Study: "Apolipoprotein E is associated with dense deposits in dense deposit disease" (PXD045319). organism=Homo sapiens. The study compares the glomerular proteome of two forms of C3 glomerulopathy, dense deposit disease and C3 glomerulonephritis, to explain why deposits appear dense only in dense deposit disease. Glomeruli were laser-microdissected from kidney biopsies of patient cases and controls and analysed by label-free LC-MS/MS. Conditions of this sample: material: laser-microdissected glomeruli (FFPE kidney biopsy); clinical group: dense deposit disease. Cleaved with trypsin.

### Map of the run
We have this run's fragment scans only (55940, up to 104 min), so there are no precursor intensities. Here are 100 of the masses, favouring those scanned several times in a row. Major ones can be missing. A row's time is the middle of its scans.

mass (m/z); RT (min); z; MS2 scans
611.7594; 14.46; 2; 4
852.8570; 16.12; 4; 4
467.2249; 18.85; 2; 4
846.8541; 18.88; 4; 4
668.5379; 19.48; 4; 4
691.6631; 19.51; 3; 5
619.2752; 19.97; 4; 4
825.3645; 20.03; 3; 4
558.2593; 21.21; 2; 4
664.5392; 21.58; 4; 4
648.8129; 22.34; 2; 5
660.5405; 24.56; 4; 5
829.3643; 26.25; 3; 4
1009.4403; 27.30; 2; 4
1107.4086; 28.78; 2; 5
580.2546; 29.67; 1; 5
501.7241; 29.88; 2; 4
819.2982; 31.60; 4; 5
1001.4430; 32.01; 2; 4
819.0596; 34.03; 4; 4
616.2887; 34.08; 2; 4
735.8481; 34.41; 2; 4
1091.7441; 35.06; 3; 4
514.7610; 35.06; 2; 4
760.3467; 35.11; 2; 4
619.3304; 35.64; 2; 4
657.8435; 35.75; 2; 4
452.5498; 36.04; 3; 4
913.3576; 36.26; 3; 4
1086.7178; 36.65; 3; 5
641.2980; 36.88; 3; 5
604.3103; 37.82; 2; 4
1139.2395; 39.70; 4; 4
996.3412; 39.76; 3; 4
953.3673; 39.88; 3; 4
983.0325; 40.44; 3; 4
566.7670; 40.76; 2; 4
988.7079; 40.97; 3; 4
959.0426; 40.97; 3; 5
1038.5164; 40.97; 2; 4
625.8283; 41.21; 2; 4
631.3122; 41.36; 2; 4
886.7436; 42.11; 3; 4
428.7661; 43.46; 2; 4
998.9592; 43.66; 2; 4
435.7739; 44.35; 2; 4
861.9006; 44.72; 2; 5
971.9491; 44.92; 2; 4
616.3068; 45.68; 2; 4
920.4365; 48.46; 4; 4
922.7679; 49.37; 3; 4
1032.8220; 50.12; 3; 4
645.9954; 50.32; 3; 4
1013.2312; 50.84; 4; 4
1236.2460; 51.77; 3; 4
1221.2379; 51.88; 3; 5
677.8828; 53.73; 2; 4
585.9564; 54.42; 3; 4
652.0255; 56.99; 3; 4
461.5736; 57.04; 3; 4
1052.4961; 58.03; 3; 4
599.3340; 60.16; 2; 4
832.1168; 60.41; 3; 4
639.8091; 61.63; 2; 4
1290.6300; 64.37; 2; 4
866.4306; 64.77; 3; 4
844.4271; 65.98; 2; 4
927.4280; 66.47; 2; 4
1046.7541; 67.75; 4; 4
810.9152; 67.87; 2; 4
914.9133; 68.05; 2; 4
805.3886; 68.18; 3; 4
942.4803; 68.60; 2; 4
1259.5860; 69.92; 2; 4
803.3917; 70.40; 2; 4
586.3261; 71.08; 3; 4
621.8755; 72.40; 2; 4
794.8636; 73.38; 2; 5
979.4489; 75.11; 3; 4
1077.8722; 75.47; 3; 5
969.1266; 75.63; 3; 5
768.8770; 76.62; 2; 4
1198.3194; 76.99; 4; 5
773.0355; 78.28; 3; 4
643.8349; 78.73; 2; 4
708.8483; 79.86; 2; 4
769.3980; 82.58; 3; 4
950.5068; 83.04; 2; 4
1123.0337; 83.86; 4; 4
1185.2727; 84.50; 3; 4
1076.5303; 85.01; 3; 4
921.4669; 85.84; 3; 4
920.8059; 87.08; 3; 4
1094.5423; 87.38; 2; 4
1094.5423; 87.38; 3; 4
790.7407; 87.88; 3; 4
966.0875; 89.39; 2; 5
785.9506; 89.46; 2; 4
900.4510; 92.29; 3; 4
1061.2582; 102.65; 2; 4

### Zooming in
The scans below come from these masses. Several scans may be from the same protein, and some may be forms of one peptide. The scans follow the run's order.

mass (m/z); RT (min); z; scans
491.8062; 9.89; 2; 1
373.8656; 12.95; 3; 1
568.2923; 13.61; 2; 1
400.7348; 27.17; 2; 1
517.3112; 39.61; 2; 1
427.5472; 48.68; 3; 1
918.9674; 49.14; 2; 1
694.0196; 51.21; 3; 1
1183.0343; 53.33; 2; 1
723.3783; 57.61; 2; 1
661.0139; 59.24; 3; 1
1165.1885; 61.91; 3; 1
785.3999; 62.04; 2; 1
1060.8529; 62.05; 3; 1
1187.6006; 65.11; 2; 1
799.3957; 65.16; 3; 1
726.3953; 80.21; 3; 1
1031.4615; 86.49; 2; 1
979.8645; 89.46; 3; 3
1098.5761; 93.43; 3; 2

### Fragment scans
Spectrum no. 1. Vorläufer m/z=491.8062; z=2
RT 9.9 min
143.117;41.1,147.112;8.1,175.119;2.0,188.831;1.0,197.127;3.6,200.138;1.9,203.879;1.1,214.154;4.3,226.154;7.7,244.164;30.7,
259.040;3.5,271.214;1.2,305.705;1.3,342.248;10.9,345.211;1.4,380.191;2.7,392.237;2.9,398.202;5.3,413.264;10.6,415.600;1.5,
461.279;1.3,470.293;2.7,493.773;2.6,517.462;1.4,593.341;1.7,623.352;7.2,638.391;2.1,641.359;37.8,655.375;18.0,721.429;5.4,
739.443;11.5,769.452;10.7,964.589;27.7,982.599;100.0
Fragment annotation: y1 147.112 | y2 244.164 | y3 345.211 | y7 641.359 | y8 769.452 | b2 214.154 | b3 342.248 | b7 638.391 | b8 739.443 | y2-H2O 226.154 | y7-H2O 623.352 | b2-NH3 197.127 | b8-H2O 721.429 | precursor 982.599 | int PAGAT 398.202
Matches:
  AK(me)KPAGATPK 85%
From: Histone H1.5 (H1-5, P16401)

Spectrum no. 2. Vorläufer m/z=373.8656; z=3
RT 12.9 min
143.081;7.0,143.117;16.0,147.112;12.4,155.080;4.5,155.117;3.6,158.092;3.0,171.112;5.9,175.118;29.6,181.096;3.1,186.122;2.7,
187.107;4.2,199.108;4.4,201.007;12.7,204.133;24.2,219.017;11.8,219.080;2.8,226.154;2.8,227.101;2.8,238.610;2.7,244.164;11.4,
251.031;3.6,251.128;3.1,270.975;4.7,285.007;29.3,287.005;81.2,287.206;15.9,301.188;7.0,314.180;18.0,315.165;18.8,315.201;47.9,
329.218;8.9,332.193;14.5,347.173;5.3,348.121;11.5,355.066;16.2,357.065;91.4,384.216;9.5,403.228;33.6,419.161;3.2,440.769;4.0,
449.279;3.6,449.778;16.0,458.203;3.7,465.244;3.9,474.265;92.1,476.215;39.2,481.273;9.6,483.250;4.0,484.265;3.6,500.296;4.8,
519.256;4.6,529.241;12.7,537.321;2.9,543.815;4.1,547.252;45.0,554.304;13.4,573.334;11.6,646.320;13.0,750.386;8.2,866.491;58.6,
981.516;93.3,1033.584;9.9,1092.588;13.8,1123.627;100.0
Fragment annotation: y1 147.112 | y2 204.133 | y3 332.193 | y4 403.228 | y5 474.265 | y6 573.334 | b3 347.173 | b4 476.215 | b4^2 238.610 | b5 547.252 | b6 646.320 | y2-H2O 186.122 | y2-NH3 187.107 | y3-H2O 314.180 | y3-NH3 315.165 | b4-H2O 458.203 | b5-CH4SO 483.250 | b5-H2O 529.241 | a5 519.256 | int AM(ox)E 348.121 | int AM(ox)EA 419.161
Matches:
  KAM(ox)EAVAAQGK 99%
From: Phosphoglycerate mutase 1 (PGAM1, P18669) (or a close relative)

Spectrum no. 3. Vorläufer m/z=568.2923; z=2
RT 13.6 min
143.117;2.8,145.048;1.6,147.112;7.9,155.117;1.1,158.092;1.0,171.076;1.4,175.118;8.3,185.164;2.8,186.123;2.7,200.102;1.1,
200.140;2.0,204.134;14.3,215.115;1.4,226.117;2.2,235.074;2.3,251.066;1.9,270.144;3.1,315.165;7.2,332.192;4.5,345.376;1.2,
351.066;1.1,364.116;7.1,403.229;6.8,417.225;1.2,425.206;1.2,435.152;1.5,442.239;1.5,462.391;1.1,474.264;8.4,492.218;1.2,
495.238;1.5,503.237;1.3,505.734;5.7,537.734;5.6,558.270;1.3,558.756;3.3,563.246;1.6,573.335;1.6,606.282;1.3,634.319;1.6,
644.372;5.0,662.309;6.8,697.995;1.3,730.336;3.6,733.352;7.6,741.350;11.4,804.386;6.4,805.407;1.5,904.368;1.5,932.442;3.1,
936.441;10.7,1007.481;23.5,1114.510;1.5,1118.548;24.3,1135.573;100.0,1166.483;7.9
Relative to scan 2, this peptide measures about 16.00 Da heavier. Shared peaks include that scan's y1, y2, y3, y4, y5 and y6. Moved by the same mass: scan 2's b5 to 563.246, b6 to 662.309.
Fragment annotation: y1 147.112 | y2 204.134 | y3 332.192 | y4 403.229 | y5 474.264 | y6 573.335 | y7 644.372 | y9 936.441 | y10 1007.481 | b2 200.140 | b5 563.246 | b6 662.309 | b7 733.352 | b8 804.386 | b9 932.442 | b10^2 495.238 | y2-H2O 186.123 | y3-NH3 315.165 | a6 634.319 | precursor 1135.573 | int AM(diox)E 364.116 | int AM(diox)EA 435.152
Matches:
  KAM(diox)EAVAAQGK 80%
From: Phosphoglycerate mutase 1 (PGAM1, P18669) (or a close relative), if the peptide is right

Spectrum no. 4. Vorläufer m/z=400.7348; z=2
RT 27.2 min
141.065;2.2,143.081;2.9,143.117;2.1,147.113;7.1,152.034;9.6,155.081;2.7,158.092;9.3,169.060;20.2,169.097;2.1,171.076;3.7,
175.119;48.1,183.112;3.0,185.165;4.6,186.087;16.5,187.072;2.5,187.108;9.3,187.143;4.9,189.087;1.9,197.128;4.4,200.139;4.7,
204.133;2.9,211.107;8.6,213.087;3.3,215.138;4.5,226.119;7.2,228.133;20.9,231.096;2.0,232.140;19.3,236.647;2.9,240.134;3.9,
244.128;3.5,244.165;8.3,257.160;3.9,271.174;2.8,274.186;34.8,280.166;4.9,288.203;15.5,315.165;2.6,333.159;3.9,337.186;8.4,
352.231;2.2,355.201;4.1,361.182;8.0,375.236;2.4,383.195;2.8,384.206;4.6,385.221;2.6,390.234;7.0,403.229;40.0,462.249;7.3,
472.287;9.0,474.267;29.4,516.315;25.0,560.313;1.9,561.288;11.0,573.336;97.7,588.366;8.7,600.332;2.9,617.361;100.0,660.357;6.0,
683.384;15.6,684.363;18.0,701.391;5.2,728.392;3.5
Fragment annotation: y1 175.119 | y2 232.140 | y3 361.182 | y4 474.267 | y5 573.336 | y6 701.391 | b2 228.133 | y1-NH3 158.092 | y6-H2O 683.384 | y6-NH3 684.363 | b2-NH3 211.107 | a2 200.139
Matches:
  VQVIEGR 99%
From: Dysferlin (DYSF, O75923)

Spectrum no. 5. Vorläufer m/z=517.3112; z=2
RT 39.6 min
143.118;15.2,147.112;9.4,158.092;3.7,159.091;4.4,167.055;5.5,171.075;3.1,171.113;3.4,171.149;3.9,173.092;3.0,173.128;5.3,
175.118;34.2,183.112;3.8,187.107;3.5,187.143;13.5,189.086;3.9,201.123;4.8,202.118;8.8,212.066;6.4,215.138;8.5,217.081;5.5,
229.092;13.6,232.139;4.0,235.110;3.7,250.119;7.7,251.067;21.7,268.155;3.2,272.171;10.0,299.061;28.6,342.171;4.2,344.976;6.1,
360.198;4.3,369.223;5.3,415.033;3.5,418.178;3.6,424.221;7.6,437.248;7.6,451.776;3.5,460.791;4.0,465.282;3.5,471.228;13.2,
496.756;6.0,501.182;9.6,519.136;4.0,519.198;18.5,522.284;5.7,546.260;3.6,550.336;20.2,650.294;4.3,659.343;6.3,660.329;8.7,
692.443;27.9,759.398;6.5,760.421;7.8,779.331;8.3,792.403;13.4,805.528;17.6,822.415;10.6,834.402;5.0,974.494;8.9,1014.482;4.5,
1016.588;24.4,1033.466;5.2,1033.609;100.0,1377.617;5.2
Fragment annotation: y1 175.118 | y3 437.248 | y4 550.336 | y5 692.443 | y6 805.528 | b2 229.092 | b3 342.171 | y1-NH3 158.092 | y7-NH3^2 451.776 | b2-NH3 212.066 | precursor 1033.609
Matches:
  NNIK(me)LYVR 90%
From: Heat shock protein HSP 90-beta (HSP90AB1, P08238) (or a close relative)

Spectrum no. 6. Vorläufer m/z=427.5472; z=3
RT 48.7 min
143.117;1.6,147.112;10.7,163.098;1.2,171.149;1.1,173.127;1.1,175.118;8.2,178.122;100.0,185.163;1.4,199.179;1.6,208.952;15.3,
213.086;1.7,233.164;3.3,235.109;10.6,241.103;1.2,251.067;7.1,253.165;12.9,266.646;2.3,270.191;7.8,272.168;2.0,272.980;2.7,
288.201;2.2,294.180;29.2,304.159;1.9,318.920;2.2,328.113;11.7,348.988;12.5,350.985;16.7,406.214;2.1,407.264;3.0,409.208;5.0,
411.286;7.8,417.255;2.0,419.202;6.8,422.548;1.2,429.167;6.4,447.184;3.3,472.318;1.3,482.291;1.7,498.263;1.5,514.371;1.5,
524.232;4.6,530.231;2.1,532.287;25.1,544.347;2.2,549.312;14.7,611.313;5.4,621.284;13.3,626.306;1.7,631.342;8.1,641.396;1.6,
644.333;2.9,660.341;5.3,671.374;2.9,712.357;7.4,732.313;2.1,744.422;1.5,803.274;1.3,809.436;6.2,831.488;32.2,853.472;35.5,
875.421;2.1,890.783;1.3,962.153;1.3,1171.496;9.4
Fragment annotation: y1 147.112 | y2 294.180 | y3 409.208 | y4 524.232 | y5 621.284 | b2 270.191 | b3 417.255 | b4 532.287 | b4^2 266.646 | b5 660.341 | y6-NH3 732.313 | b2-NH3 253.165 | int PDD 328.113 | int RFD 419.202
Matches:
  LRFDQPDDFK 99%
From: Basement membrane-specific heparan sulfate proteoglycan core protein (HSPG2, P98160)

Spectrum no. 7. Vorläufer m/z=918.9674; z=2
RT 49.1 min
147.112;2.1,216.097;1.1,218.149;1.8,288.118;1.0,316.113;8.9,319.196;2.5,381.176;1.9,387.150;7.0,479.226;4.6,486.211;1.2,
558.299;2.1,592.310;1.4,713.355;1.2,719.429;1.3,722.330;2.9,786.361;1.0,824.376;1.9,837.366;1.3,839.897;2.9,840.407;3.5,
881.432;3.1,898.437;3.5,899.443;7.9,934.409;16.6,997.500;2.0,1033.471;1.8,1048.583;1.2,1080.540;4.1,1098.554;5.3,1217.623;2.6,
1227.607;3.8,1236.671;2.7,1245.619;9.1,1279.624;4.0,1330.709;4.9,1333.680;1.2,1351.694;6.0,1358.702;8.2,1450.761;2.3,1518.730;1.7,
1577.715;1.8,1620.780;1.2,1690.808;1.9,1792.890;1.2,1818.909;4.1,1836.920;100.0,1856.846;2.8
Fragment annotation: y1 147.112 | y2 218.149 | y3 319.196 | y4 479.226 | y5 592.310 | y12 1279.624 | b2 216.097 | b5 558.299 | b9 898.437 | b10 997.500 | b11 1098.554 | b12 1245.619 | b13 1358.702 | b14 1518.730 | b16 1690.808 | b11-H2O 1080.540 | b12-H2O 1227.607 | a12 1217.623 | a13 1330.709 | precursor 1836.920
Matches:
  SQSVRPGADVTFIC(cam)TAK 99%
From: Basement membrane-specific heparan sulfate proteoglycan core protein (HSPG2, P98160)
Likely also present: EGVQKEDIPPADLSDQVPDTESETR (3+, m/z 919.10): y6 722.330 | b7 786.361 | b8 899.443 | y8 934.409 | y9 1033.471 | y17 1856.846

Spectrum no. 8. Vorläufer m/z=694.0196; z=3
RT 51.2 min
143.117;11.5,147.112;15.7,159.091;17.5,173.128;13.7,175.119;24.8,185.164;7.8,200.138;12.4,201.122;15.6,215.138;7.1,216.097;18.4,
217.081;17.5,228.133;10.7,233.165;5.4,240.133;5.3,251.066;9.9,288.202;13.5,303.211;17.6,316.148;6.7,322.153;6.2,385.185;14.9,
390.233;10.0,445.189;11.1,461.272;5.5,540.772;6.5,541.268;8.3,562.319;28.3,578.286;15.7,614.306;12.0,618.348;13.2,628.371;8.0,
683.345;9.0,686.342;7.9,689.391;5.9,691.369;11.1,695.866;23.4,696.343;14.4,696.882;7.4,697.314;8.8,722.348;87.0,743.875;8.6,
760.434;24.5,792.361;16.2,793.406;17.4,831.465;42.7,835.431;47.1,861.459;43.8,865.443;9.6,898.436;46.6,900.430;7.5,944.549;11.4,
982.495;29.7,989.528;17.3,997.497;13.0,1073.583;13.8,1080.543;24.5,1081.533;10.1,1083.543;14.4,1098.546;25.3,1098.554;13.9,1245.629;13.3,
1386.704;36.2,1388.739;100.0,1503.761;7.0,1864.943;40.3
Compared with scan 7, this peptide measures about 243.12 Da heavier. Shared peaks include that scan's b2, b9, b10, b11, b12 and y1. Moved by the same mass: that scan's y2 to 461.272 (y4 here), y3 to 562.319 (y5 here), y4 to 722.348 (y6 here), y5 to 835.431 (y7 here).
Fragment annotation: y1 147.112 | y3 390.233 | y4 461.272 | y5 562.319 | y6 722.348 | y7 835.431 | y8 982.495 | y9 1083.543 | y17 1864.943 | b2 216.097 | b9 898.436 | b10 997.497 | b11 1098.554 | b12 1245.629 | b5-NH3 541.268 | b11-H2O 1080.543 | b11-NH3 1081.533 | b11-H2O^2 540.772 | b12-H2O^2 614.306 | int DVT 316.148
Matches:
  SQSVRPGADVTFIC(cam)TAK(fo)SK 90%
From: Basement membrane-specific heparan sulfate proteoglycan core protein (HSPG2, P98160)

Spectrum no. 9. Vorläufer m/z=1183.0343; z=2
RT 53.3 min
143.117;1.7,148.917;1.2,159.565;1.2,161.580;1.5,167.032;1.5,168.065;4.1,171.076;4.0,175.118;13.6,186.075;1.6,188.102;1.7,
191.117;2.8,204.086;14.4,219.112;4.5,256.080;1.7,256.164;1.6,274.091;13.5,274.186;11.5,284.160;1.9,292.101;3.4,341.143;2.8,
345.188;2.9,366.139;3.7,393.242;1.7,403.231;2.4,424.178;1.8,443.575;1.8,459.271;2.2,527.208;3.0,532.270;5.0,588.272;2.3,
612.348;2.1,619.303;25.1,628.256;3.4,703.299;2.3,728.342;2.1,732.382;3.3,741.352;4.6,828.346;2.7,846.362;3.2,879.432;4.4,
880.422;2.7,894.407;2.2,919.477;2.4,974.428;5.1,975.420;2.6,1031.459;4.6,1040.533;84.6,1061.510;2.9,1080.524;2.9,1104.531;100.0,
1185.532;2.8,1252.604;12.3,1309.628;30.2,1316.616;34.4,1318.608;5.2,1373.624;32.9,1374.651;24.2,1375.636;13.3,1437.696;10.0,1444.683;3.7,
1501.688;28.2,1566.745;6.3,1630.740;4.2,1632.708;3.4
Fragment annotation: y1 175.118 | y2 274.186 | y3 403.231 | y4 532.270 | y5 619.303 | y6 732.382 | y7 879.432 | y9 1104.531 | y11 1316.616 | y12 1373.624 | y13 1444.683 | y14 1501.688 | y15 1630.740 | b2 219.112 | y9-CH4SO 1040.533 | y12-CH4SO 1309.628 | y14-CH4SO 1437.696 | b7-H2O 588.272 | b9-H2O 846.362 | b11-H2O 974.428 | b12-H2O 1031.459 | a2 191.117 | int DPQ 341.143
Matches:
  AFAGTGTEEGAGPDPQM(ox)LSEEVR 99%
From: Apolipoprotein A-V (APOA5, Q6Q788)

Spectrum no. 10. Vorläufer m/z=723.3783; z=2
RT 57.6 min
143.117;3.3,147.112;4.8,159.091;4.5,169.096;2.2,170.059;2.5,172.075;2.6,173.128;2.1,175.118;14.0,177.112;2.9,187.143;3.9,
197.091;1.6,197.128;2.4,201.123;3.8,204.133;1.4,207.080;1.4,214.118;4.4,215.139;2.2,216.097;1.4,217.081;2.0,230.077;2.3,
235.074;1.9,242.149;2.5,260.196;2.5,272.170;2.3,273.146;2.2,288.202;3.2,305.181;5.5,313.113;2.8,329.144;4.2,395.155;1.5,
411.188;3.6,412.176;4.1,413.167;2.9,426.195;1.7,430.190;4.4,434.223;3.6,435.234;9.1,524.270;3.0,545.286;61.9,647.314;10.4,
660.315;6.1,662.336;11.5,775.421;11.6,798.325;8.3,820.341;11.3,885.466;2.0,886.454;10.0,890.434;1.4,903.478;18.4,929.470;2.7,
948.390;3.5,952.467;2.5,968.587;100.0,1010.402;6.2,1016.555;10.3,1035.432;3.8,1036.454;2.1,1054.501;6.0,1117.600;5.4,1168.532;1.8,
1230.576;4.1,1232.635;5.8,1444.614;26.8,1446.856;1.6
Fragment annotation: y1 147.112 | y2 204.133 | y3 305.181 | y4 434.223 | y6 662.336 | y7 775.421 | y8 903.478 | y9 1016.555 | y10 1117.600 | y11 1232.635 | b2 214.118 | b3 329.144 | b4 430.190 | y8-H2O 885.466 | y8-NH3 886.454 | b2-NH3 197.091 | b4-H2O 412.176 | b4-NH3 413.167
Matches:
  VNDTIQIDLETGK 99%
From: Small ribosomal subunit protein eS4, X isoform (RPS4X, P62701)

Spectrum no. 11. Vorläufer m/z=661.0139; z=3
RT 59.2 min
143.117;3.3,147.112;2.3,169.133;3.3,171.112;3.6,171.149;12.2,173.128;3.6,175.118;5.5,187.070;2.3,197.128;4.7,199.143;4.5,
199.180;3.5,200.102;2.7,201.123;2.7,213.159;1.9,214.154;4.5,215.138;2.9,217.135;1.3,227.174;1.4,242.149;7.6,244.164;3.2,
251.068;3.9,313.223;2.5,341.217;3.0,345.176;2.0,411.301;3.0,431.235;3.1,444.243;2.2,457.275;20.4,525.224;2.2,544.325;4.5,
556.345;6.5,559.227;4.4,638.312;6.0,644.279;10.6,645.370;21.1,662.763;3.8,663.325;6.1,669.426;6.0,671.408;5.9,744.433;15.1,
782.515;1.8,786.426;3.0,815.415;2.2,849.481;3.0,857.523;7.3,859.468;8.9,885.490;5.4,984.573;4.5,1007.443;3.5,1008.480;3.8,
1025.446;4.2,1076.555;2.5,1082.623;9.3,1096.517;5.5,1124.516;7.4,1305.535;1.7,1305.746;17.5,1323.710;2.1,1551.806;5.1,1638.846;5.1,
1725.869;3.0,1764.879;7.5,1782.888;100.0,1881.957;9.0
Fragment annotation: y1 175.118 | y3 431.235 | y5 645.370 | y6 744.433 | y7 857.523 | y14 1551.806 | y15 1638.846 | y16 1725.869 | y17 1782.888 | y18 1881.957 | b2 199.143 | b11 1025.446 | b12 1124.516 | y17-H2O 1764.879 | b11-H2O 1007.443 | a2 171.149 | a12 1096.517 | int VT-CO 173.128 | int TI-H2O 197.128 | int VT 201.123 | int VL 213.159 | int IQ-CO 214.154 | int TI 215.138 | int IQ 242.149
Matches:
  VVGSSGTQEASVLVTIQQR, carrying a sodium ion in place of a proton (+21.982 Da) at an undetermined site 90%
From: Basement membrane-specific heparan sulfate proteoglycan core protein (HSPG2, P98160)

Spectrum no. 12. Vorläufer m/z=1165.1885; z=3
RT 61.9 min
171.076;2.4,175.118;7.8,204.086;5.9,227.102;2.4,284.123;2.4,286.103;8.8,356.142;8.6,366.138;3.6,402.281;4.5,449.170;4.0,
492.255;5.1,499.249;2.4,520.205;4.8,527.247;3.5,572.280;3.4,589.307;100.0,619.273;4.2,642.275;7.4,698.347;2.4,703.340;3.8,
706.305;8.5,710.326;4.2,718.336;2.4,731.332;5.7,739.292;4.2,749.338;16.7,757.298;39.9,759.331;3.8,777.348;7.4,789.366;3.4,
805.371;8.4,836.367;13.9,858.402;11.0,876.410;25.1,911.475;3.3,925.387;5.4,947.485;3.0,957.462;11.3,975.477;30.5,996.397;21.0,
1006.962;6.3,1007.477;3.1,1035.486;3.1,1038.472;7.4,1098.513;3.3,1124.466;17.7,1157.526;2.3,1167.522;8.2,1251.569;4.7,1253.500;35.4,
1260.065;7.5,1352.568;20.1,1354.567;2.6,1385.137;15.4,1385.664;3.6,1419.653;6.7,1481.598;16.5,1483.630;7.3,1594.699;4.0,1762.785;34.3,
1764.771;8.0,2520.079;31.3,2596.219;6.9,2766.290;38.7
Fragment annotation: y1 175.118 | y4 492.255 | y5 589.307 | y6 749.338 | y7 836.367 | y8 996.397 | y9 1124.466 | y10 1253.500 | y11 1352.568 | y12 1481.598 | y13 1594.699 | y15 1762.785 | b7 706.305 | b8 805.371 | b9 876.410 | b10 975.477 | y5-NH3 572.280 | b9-H2O 858.402 | b10-CH4SO 911.475 | b10-H2O 957.462 | a10 947.485 | int PE 227.102 | int DPA 284.123 | int PEE 356.142 | int SM(ox)DV 449.170 | int PEETGQ 642.275
Matches:
  VSGISM(ox)DVAVPEETGQDPALEVEQC(cam)SC(cam)PPGYR 99%
From: Basement membrane-specific heparan sulfate proteoglycan core protein (HSPG2, P98160)

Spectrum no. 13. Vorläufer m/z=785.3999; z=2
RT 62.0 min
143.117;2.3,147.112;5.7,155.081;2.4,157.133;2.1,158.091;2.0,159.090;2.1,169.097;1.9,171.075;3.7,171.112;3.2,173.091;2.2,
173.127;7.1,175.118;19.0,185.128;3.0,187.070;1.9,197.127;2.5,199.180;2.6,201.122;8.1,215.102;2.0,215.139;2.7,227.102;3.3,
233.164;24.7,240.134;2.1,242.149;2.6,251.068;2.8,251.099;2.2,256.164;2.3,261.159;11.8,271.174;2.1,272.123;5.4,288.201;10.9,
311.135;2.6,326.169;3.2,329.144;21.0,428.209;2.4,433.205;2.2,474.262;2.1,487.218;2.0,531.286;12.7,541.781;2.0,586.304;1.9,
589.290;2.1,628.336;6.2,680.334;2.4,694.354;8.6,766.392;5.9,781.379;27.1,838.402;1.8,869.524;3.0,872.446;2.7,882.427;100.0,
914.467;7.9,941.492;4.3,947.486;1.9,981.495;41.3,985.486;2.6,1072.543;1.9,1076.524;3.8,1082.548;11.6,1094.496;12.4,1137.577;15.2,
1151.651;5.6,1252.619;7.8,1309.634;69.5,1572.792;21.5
Fragment annotation: y1 175.118 | y2 288.201 | y4 474.262 | y5 531.286 | y6 694.354 | y7 781.379 | y8 882.427 | y9 981.495 | y10 1137.577 | y11 1252.619 | y12 1309.634 | b2 261.159 | b4 433.205 | b5 589.290 | y1-NH3 158.091 | y2-NH3 271.174 | a2 233.164 | int LG-CO 143.117 | int LG 171.112 | int VT-CO 173.127 | int GE 187.070 | int VT 201.122 | int SY 251.099 | int K(fo)V 256.164 | int DK(fo) 272.123 | int GDK(fo) 329.144 | int GDK(fo)V 428.209
Matches:
  FLGDK(fo)VTSYGGELR 90%
From: Basement membrane-specific heparan sulfate proteoglycan core protein (HSPG2, P98160)

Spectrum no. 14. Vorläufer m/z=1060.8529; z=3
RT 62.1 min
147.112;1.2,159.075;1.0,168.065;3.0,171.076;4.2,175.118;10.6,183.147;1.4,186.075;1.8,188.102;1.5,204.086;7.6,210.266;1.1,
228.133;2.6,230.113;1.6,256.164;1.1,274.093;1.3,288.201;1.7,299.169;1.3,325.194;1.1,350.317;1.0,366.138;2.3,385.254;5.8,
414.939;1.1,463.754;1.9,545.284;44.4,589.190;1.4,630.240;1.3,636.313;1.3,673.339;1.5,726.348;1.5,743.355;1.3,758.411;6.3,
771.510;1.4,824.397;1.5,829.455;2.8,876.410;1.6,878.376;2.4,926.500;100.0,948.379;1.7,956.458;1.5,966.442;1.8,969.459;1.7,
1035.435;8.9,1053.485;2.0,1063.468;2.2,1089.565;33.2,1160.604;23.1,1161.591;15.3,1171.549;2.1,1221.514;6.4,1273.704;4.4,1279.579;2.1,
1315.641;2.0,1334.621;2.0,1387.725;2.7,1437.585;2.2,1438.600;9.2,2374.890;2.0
Fragment annotation: y1 175.118 | y2 288.201 | y3 385.254 | y7 758.411 | y8 829.455 | y9 926.500 | y9^2 463.754 | y10 1089.565 | y10^2 545.284 | y11 1160.604 | y13 1387.725 | b2 159.075 | y5-NH3^2 299.169 | b6-H2O 589.190 | int NL 228.133 | int TQ 230.113
Matches:
  ASN(deam)GM(ox)EASITVTVTGTQGANLAYPAGSTQPIR 85%
From: Basement membrane-specific heparan sulfate proteoglycan core protein (HSPG2, P98160)

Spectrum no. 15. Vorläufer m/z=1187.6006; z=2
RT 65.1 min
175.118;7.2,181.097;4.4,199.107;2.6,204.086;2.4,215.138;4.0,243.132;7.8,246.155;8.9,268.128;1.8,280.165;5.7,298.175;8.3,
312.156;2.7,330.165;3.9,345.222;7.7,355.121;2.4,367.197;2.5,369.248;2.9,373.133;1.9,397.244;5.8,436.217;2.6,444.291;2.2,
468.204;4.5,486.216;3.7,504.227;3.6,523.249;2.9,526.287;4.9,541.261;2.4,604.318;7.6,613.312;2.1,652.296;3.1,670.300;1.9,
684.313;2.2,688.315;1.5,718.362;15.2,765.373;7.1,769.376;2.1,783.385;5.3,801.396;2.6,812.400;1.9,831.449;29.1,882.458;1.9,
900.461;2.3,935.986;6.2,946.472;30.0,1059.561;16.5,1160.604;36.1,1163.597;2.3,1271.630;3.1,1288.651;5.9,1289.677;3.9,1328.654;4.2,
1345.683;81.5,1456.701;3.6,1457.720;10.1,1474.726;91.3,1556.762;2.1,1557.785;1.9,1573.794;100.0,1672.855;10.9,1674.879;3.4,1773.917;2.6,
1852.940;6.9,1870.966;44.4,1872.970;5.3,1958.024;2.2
Fragment annotation: y1 175.118 | y2 246.155 | y3 345.222 | y4 444.291 | y5 604.318 | y6 718.362 | y7 831.449 | y8 946.472 | y9 1059.561 | y10 1160.604 | y11 1288.651 | y12 1345.683 | y13 1474.726 | y14 1573.794 | y15 1672.855 | y16 1773.917 | y17 1870.966 | y17^2 935.986 | b2 243.132 | b3 330.165 | b5 504.227 | b8 801.396 | b9 900.461 | y11-NH3 1271.630 | y12-NH3 1328.654 | y13-H2O 1456.701 | y14-NH3 1556.762 | y17-H2O 1852.940 | b3-H2O 312.156 | b5-H2O 486.216 | b7-H2O 684.313 | b8-H2O 783.385 | b9-H2O 882.458 | a2 215.138 | int PT-H2O 181.097 | int PT 199.107 | int PTV-H2O 280.165 | int PTV 298.175 | int PTVV 397.244 | int PTVVE 526.287
Matches:
  IESSSPTVVEGQTLDLNC(cam)VVAR 99%
From: Basement membrane-specific heparan sulfate proteoglycan core protein (HSPG2, P98160)

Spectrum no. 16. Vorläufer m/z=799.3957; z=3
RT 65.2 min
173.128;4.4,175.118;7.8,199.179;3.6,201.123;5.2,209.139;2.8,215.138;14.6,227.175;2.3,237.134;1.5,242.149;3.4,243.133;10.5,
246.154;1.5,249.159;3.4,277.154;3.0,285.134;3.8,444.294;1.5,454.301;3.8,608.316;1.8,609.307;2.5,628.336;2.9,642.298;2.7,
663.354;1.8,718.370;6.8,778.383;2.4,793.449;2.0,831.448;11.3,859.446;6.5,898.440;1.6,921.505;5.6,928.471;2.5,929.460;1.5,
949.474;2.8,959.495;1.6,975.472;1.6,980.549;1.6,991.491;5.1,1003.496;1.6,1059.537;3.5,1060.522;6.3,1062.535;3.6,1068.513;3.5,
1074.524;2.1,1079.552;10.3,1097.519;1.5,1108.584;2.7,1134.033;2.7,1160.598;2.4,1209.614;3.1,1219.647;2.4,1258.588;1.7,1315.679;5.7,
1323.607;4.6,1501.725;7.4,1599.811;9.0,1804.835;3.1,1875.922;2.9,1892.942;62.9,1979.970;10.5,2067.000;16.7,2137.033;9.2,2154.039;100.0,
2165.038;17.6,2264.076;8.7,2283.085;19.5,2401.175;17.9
Relative to scan 15, the neutral mass is about 21.98 Da heavier. Shared peaks include scan 15's b2, y1, y2, y4, y6, y7 and y10. Moved by the same mass: that scan's y17 to 1892.942.
Fragment annotation: y1 175.118 | y2 246.154 | y4 444.294 | y6 718.370 | y7 831.448 | y10 1160.598 | y16^2 898.440 | y17 1892.942 | y18 1979.970 | y19 2067.000 | y20 2154.039 | y21 2283.085 | b2 243.133 | y8-H2O 928.471 | y8-NH3 929.460 | y17-NH3 1875.922 | y20-NH3 2137.033 | y20-H2O^2 1068.513 | a2 215.138 | int TV-CO 173.128 | int TV 201.123
Matches:
  IESSSPTVVEGQTLDLNC(cam)VVAR and a sodium ion in place of a proton (+21.982 Da), position not fixed by the fragments 90%
From: Basement membrane-specific heparan sulfate proteoglycan core protein (HSPG2, P98160)

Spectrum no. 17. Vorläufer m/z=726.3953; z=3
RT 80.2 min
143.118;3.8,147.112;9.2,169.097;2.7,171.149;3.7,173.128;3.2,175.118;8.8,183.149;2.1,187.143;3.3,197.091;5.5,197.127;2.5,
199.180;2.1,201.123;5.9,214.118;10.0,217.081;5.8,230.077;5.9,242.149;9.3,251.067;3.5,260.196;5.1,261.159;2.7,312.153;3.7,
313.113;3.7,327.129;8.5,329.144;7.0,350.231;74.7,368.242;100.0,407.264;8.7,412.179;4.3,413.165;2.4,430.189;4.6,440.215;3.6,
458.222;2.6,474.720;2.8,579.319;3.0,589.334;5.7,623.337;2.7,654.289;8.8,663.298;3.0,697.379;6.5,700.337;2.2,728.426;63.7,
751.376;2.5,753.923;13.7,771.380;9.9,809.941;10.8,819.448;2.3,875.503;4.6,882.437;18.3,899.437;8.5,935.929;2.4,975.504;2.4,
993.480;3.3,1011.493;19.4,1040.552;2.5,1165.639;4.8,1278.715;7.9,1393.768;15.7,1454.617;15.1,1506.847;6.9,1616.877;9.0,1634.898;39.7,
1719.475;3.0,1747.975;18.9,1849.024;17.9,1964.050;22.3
Compared with scan 10, the neutral mass is about 731.42 Da heavier. Shared peaks include scan 10's b2, b3, b4 and y1. Moved by the same mass: scan 10's y4 to 1165.639 (y10 here), y7 to 1506.847 (y13 here), y8 to 1634.898 (y14 here), y9 to 1747.975 (y15 here), y10 to 1849.024 (y16 here).
Fragment annotation: y1 147.112 | y2 260.196 | y3 407.264 | y5 623.337 | y10 1165.639 | y11 1278.715 | y12^2 697.379 | y13 1506.847 | y13^2 753.923 | y14 1634.898 | y15 1747.975 | y16 1849.024 | y17 1964.050 | b2 214.118 | b3 329.144 | b4 430.189 | b8 899.437 | y14-H2O 1616.877 | b2-NH3 197.091 | b4-H2O 412.179 | b4-NH3 413.165 | int DTIQ 458.222
Matches:
  VNDTIQIDLETGK(me)ITDFIK 70%
  VNDTIQIDLE(me)TGKITDFIK 15%
Same sequence; the site is what is uncertain.
From: Small ribosomal subunit protein eS4, X isoform (RPS4X, P62701)

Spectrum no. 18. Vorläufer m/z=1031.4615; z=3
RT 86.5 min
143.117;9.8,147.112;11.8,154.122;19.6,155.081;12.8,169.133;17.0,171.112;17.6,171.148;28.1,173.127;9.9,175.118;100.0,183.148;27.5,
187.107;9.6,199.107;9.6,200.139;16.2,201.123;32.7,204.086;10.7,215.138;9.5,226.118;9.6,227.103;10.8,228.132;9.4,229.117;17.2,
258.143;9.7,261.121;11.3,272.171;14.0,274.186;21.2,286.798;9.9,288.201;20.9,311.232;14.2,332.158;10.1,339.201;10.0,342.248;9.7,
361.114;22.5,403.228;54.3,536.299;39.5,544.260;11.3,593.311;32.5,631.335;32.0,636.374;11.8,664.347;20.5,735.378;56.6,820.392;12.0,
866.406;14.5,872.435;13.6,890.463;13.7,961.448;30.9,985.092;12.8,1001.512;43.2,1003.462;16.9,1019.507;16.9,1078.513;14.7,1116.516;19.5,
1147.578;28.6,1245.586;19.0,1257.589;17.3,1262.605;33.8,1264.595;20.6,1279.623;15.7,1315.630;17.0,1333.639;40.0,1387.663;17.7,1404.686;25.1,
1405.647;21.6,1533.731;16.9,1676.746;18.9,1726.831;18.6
Fragment annotation: no assignments
Matches: unknown

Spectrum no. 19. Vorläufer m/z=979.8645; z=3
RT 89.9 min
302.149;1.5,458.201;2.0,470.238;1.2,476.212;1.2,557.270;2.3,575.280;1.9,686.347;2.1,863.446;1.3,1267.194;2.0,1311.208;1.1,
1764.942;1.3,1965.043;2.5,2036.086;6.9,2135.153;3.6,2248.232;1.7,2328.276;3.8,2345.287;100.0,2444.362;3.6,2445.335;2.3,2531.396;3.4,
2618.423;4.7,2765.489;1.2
Fragment annotation: y21 2135.153 | y22 2248.232 | y23 2345.287 | y24 2444.362 | y25 2531.396 | y26 2618.423 | y27 2765.489 | y23-NH3 2328.276 | b3-H2O 302.149 | b5-H2O 476.212 | b6-H2O 575.280
Matches:
  ATFSSVPLAASISAVSLE(me)VAQPGPSNR(me)PR 25%
From: Basement membrane-specific heparan sulfate proteoglycan core protein (HSPG2, P98160), if the peptide is right

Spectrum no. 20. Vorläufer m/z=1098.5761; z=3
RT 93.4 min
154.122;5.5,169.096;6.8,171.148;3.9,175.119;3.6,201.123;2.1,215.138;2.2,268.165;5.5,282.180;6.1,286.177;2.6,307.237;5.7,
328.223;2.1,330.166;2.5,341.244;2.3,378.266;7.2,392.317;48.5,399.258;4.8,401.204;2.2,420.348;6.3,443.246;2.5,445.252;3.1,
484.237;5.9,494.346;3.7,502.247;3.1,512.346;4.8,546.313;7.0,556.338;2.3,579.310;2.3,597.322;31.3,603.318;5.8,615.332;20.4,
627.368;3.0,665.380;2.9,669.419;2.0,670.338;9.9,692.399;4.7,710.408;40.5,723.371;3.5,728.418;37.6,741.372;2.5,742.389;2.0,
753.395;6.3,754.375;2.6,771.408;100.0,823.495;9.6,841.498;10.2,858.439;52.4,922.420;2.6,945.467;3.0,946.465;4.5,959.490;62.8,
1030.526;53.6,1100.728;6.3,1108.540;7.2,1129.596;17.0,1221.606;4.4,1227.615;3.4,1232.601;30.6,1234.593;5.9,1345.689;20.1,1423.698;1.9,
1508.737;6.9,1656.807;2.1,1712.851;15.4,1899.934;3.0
Fragment annotation: y1 175.119 | y4 445.252 | y6 603.318 | y8 771.408 | y9 858.439 | y10 959.490 | y11 1030.526 | y12 1129.596 | y13 1232.601 | y14 1345.689 | y15 1508.737 | y17 1712.851 | b3 330.166 | b4 401.204 | b5 502.247 | b6 615.332 | b7 728.418 | b8 841.498 | y8-H2O 753.395 | y8-NH3 754.375 | b5-H2O 484.237 | b6-H2O 597.322 | b7-H2O 710.408 | b8-H2O 823.495 | int PA 169.096 | int TL 215.138 | int IAT-H2O 268.165 | int IPA 282.180 | int IAT 286.177 | int TLL 328.223 | int IATL 399.258
Matches:
  TDIATLLIPAITTADAGFYLCVATSPAGTAQAR 99%
From: Basement membrane-specific heparan sulfate proteoglycan core protein (HSPG2, P98160)

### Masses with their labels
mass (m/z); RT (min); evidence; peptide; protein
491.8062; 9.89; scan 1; AK(me)KPAGATPK; H1-5
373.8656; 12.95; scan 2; KAM(ox)EAVAAQGK; PGAM1 (or a close relative)
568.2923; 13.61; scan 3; KAM(diox)EAVAAQGK (uncertain); PGAM1 (or a close relative), if the peptide is right
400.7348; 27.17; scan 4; VQVIEGR; DYSF
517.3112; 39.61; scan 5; NNIK(me)LYVR; HSP90AB1 (or a close relative)
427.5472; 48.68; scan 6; LRFDQPDDFK; HSPG2
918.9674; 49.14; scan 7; SQSVRPGADVTFIC(cam)TAK; HSPG2
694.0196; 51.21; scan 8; SQSVRPGADVTFIC(cam)TAK(fo)SK; HSPG2
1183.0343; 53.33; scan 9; AFAGTGTEEGAGPDPQM(ox)LSEEVR; APOA5
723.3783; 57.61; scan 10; VNDTIQIDLETGK; RPS4X
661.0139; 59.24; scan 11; VVGSSGTQEASVLVTIQQR + a sodium ion in place of a proton (+21.982 Da) (site open); HSPG2
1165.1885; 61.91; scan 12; VSGISM(ox)DVAVPEETGQDPALEVEQC(cam)SC(cam)PPGYR; HSPG2
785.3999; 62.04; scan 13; FLGDK(fo)VTSYGGELR; HSPG2
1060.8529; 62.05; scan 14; ASN(deam)GM(ox)EASITVTVTGTQGANLAYPAGSTQPIR; HSPG2
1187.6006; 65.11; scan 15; IESSSPTVVEGQTLDLNC(cam)VVAR; HSPG2
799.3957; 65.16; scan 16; IESSSPTVVEGQTLDLNC(cam)VVAR with a sodium ion in place of a proton (+21.982 Da); the site is not settled; HSPG2
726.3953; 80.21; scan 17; VNDTIQIDLETGK(me)ITDFIK (site uncertain); RPS4X
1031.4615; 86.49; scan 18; unknown; -
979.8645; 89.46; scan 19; ATFSSVPLAASISAVSLE(me)VAQPGPSNR(me)PR (only a guess); HSPG2, if the peptide is right
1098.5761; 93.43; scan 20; TDIATLLIPAITTADAGFYLCVATSPAGTAQAR; HSPG2

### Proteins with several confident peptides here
- Scans 6, 7, 8, 11, 12, 13, 14, 15, 16 and 20: 9 peptides of Basement membrane-specific heparan sulfate proteoglycan core protein (HSPG2, P98160). These scans cover residues 542-551, 997-1010, 1102-1133, 1780-1798, 2005-2037, 2313-2344, 2505-2523 and 2634-2655 of its 4391 residues. Scan 19 may belong here too.
- Scans 10 and 17: 2 peptides of Small ribosomal subunit protein eS4, X isoform (RPS4X, P62701). These scans cover residues 156-174 of its 263 residues.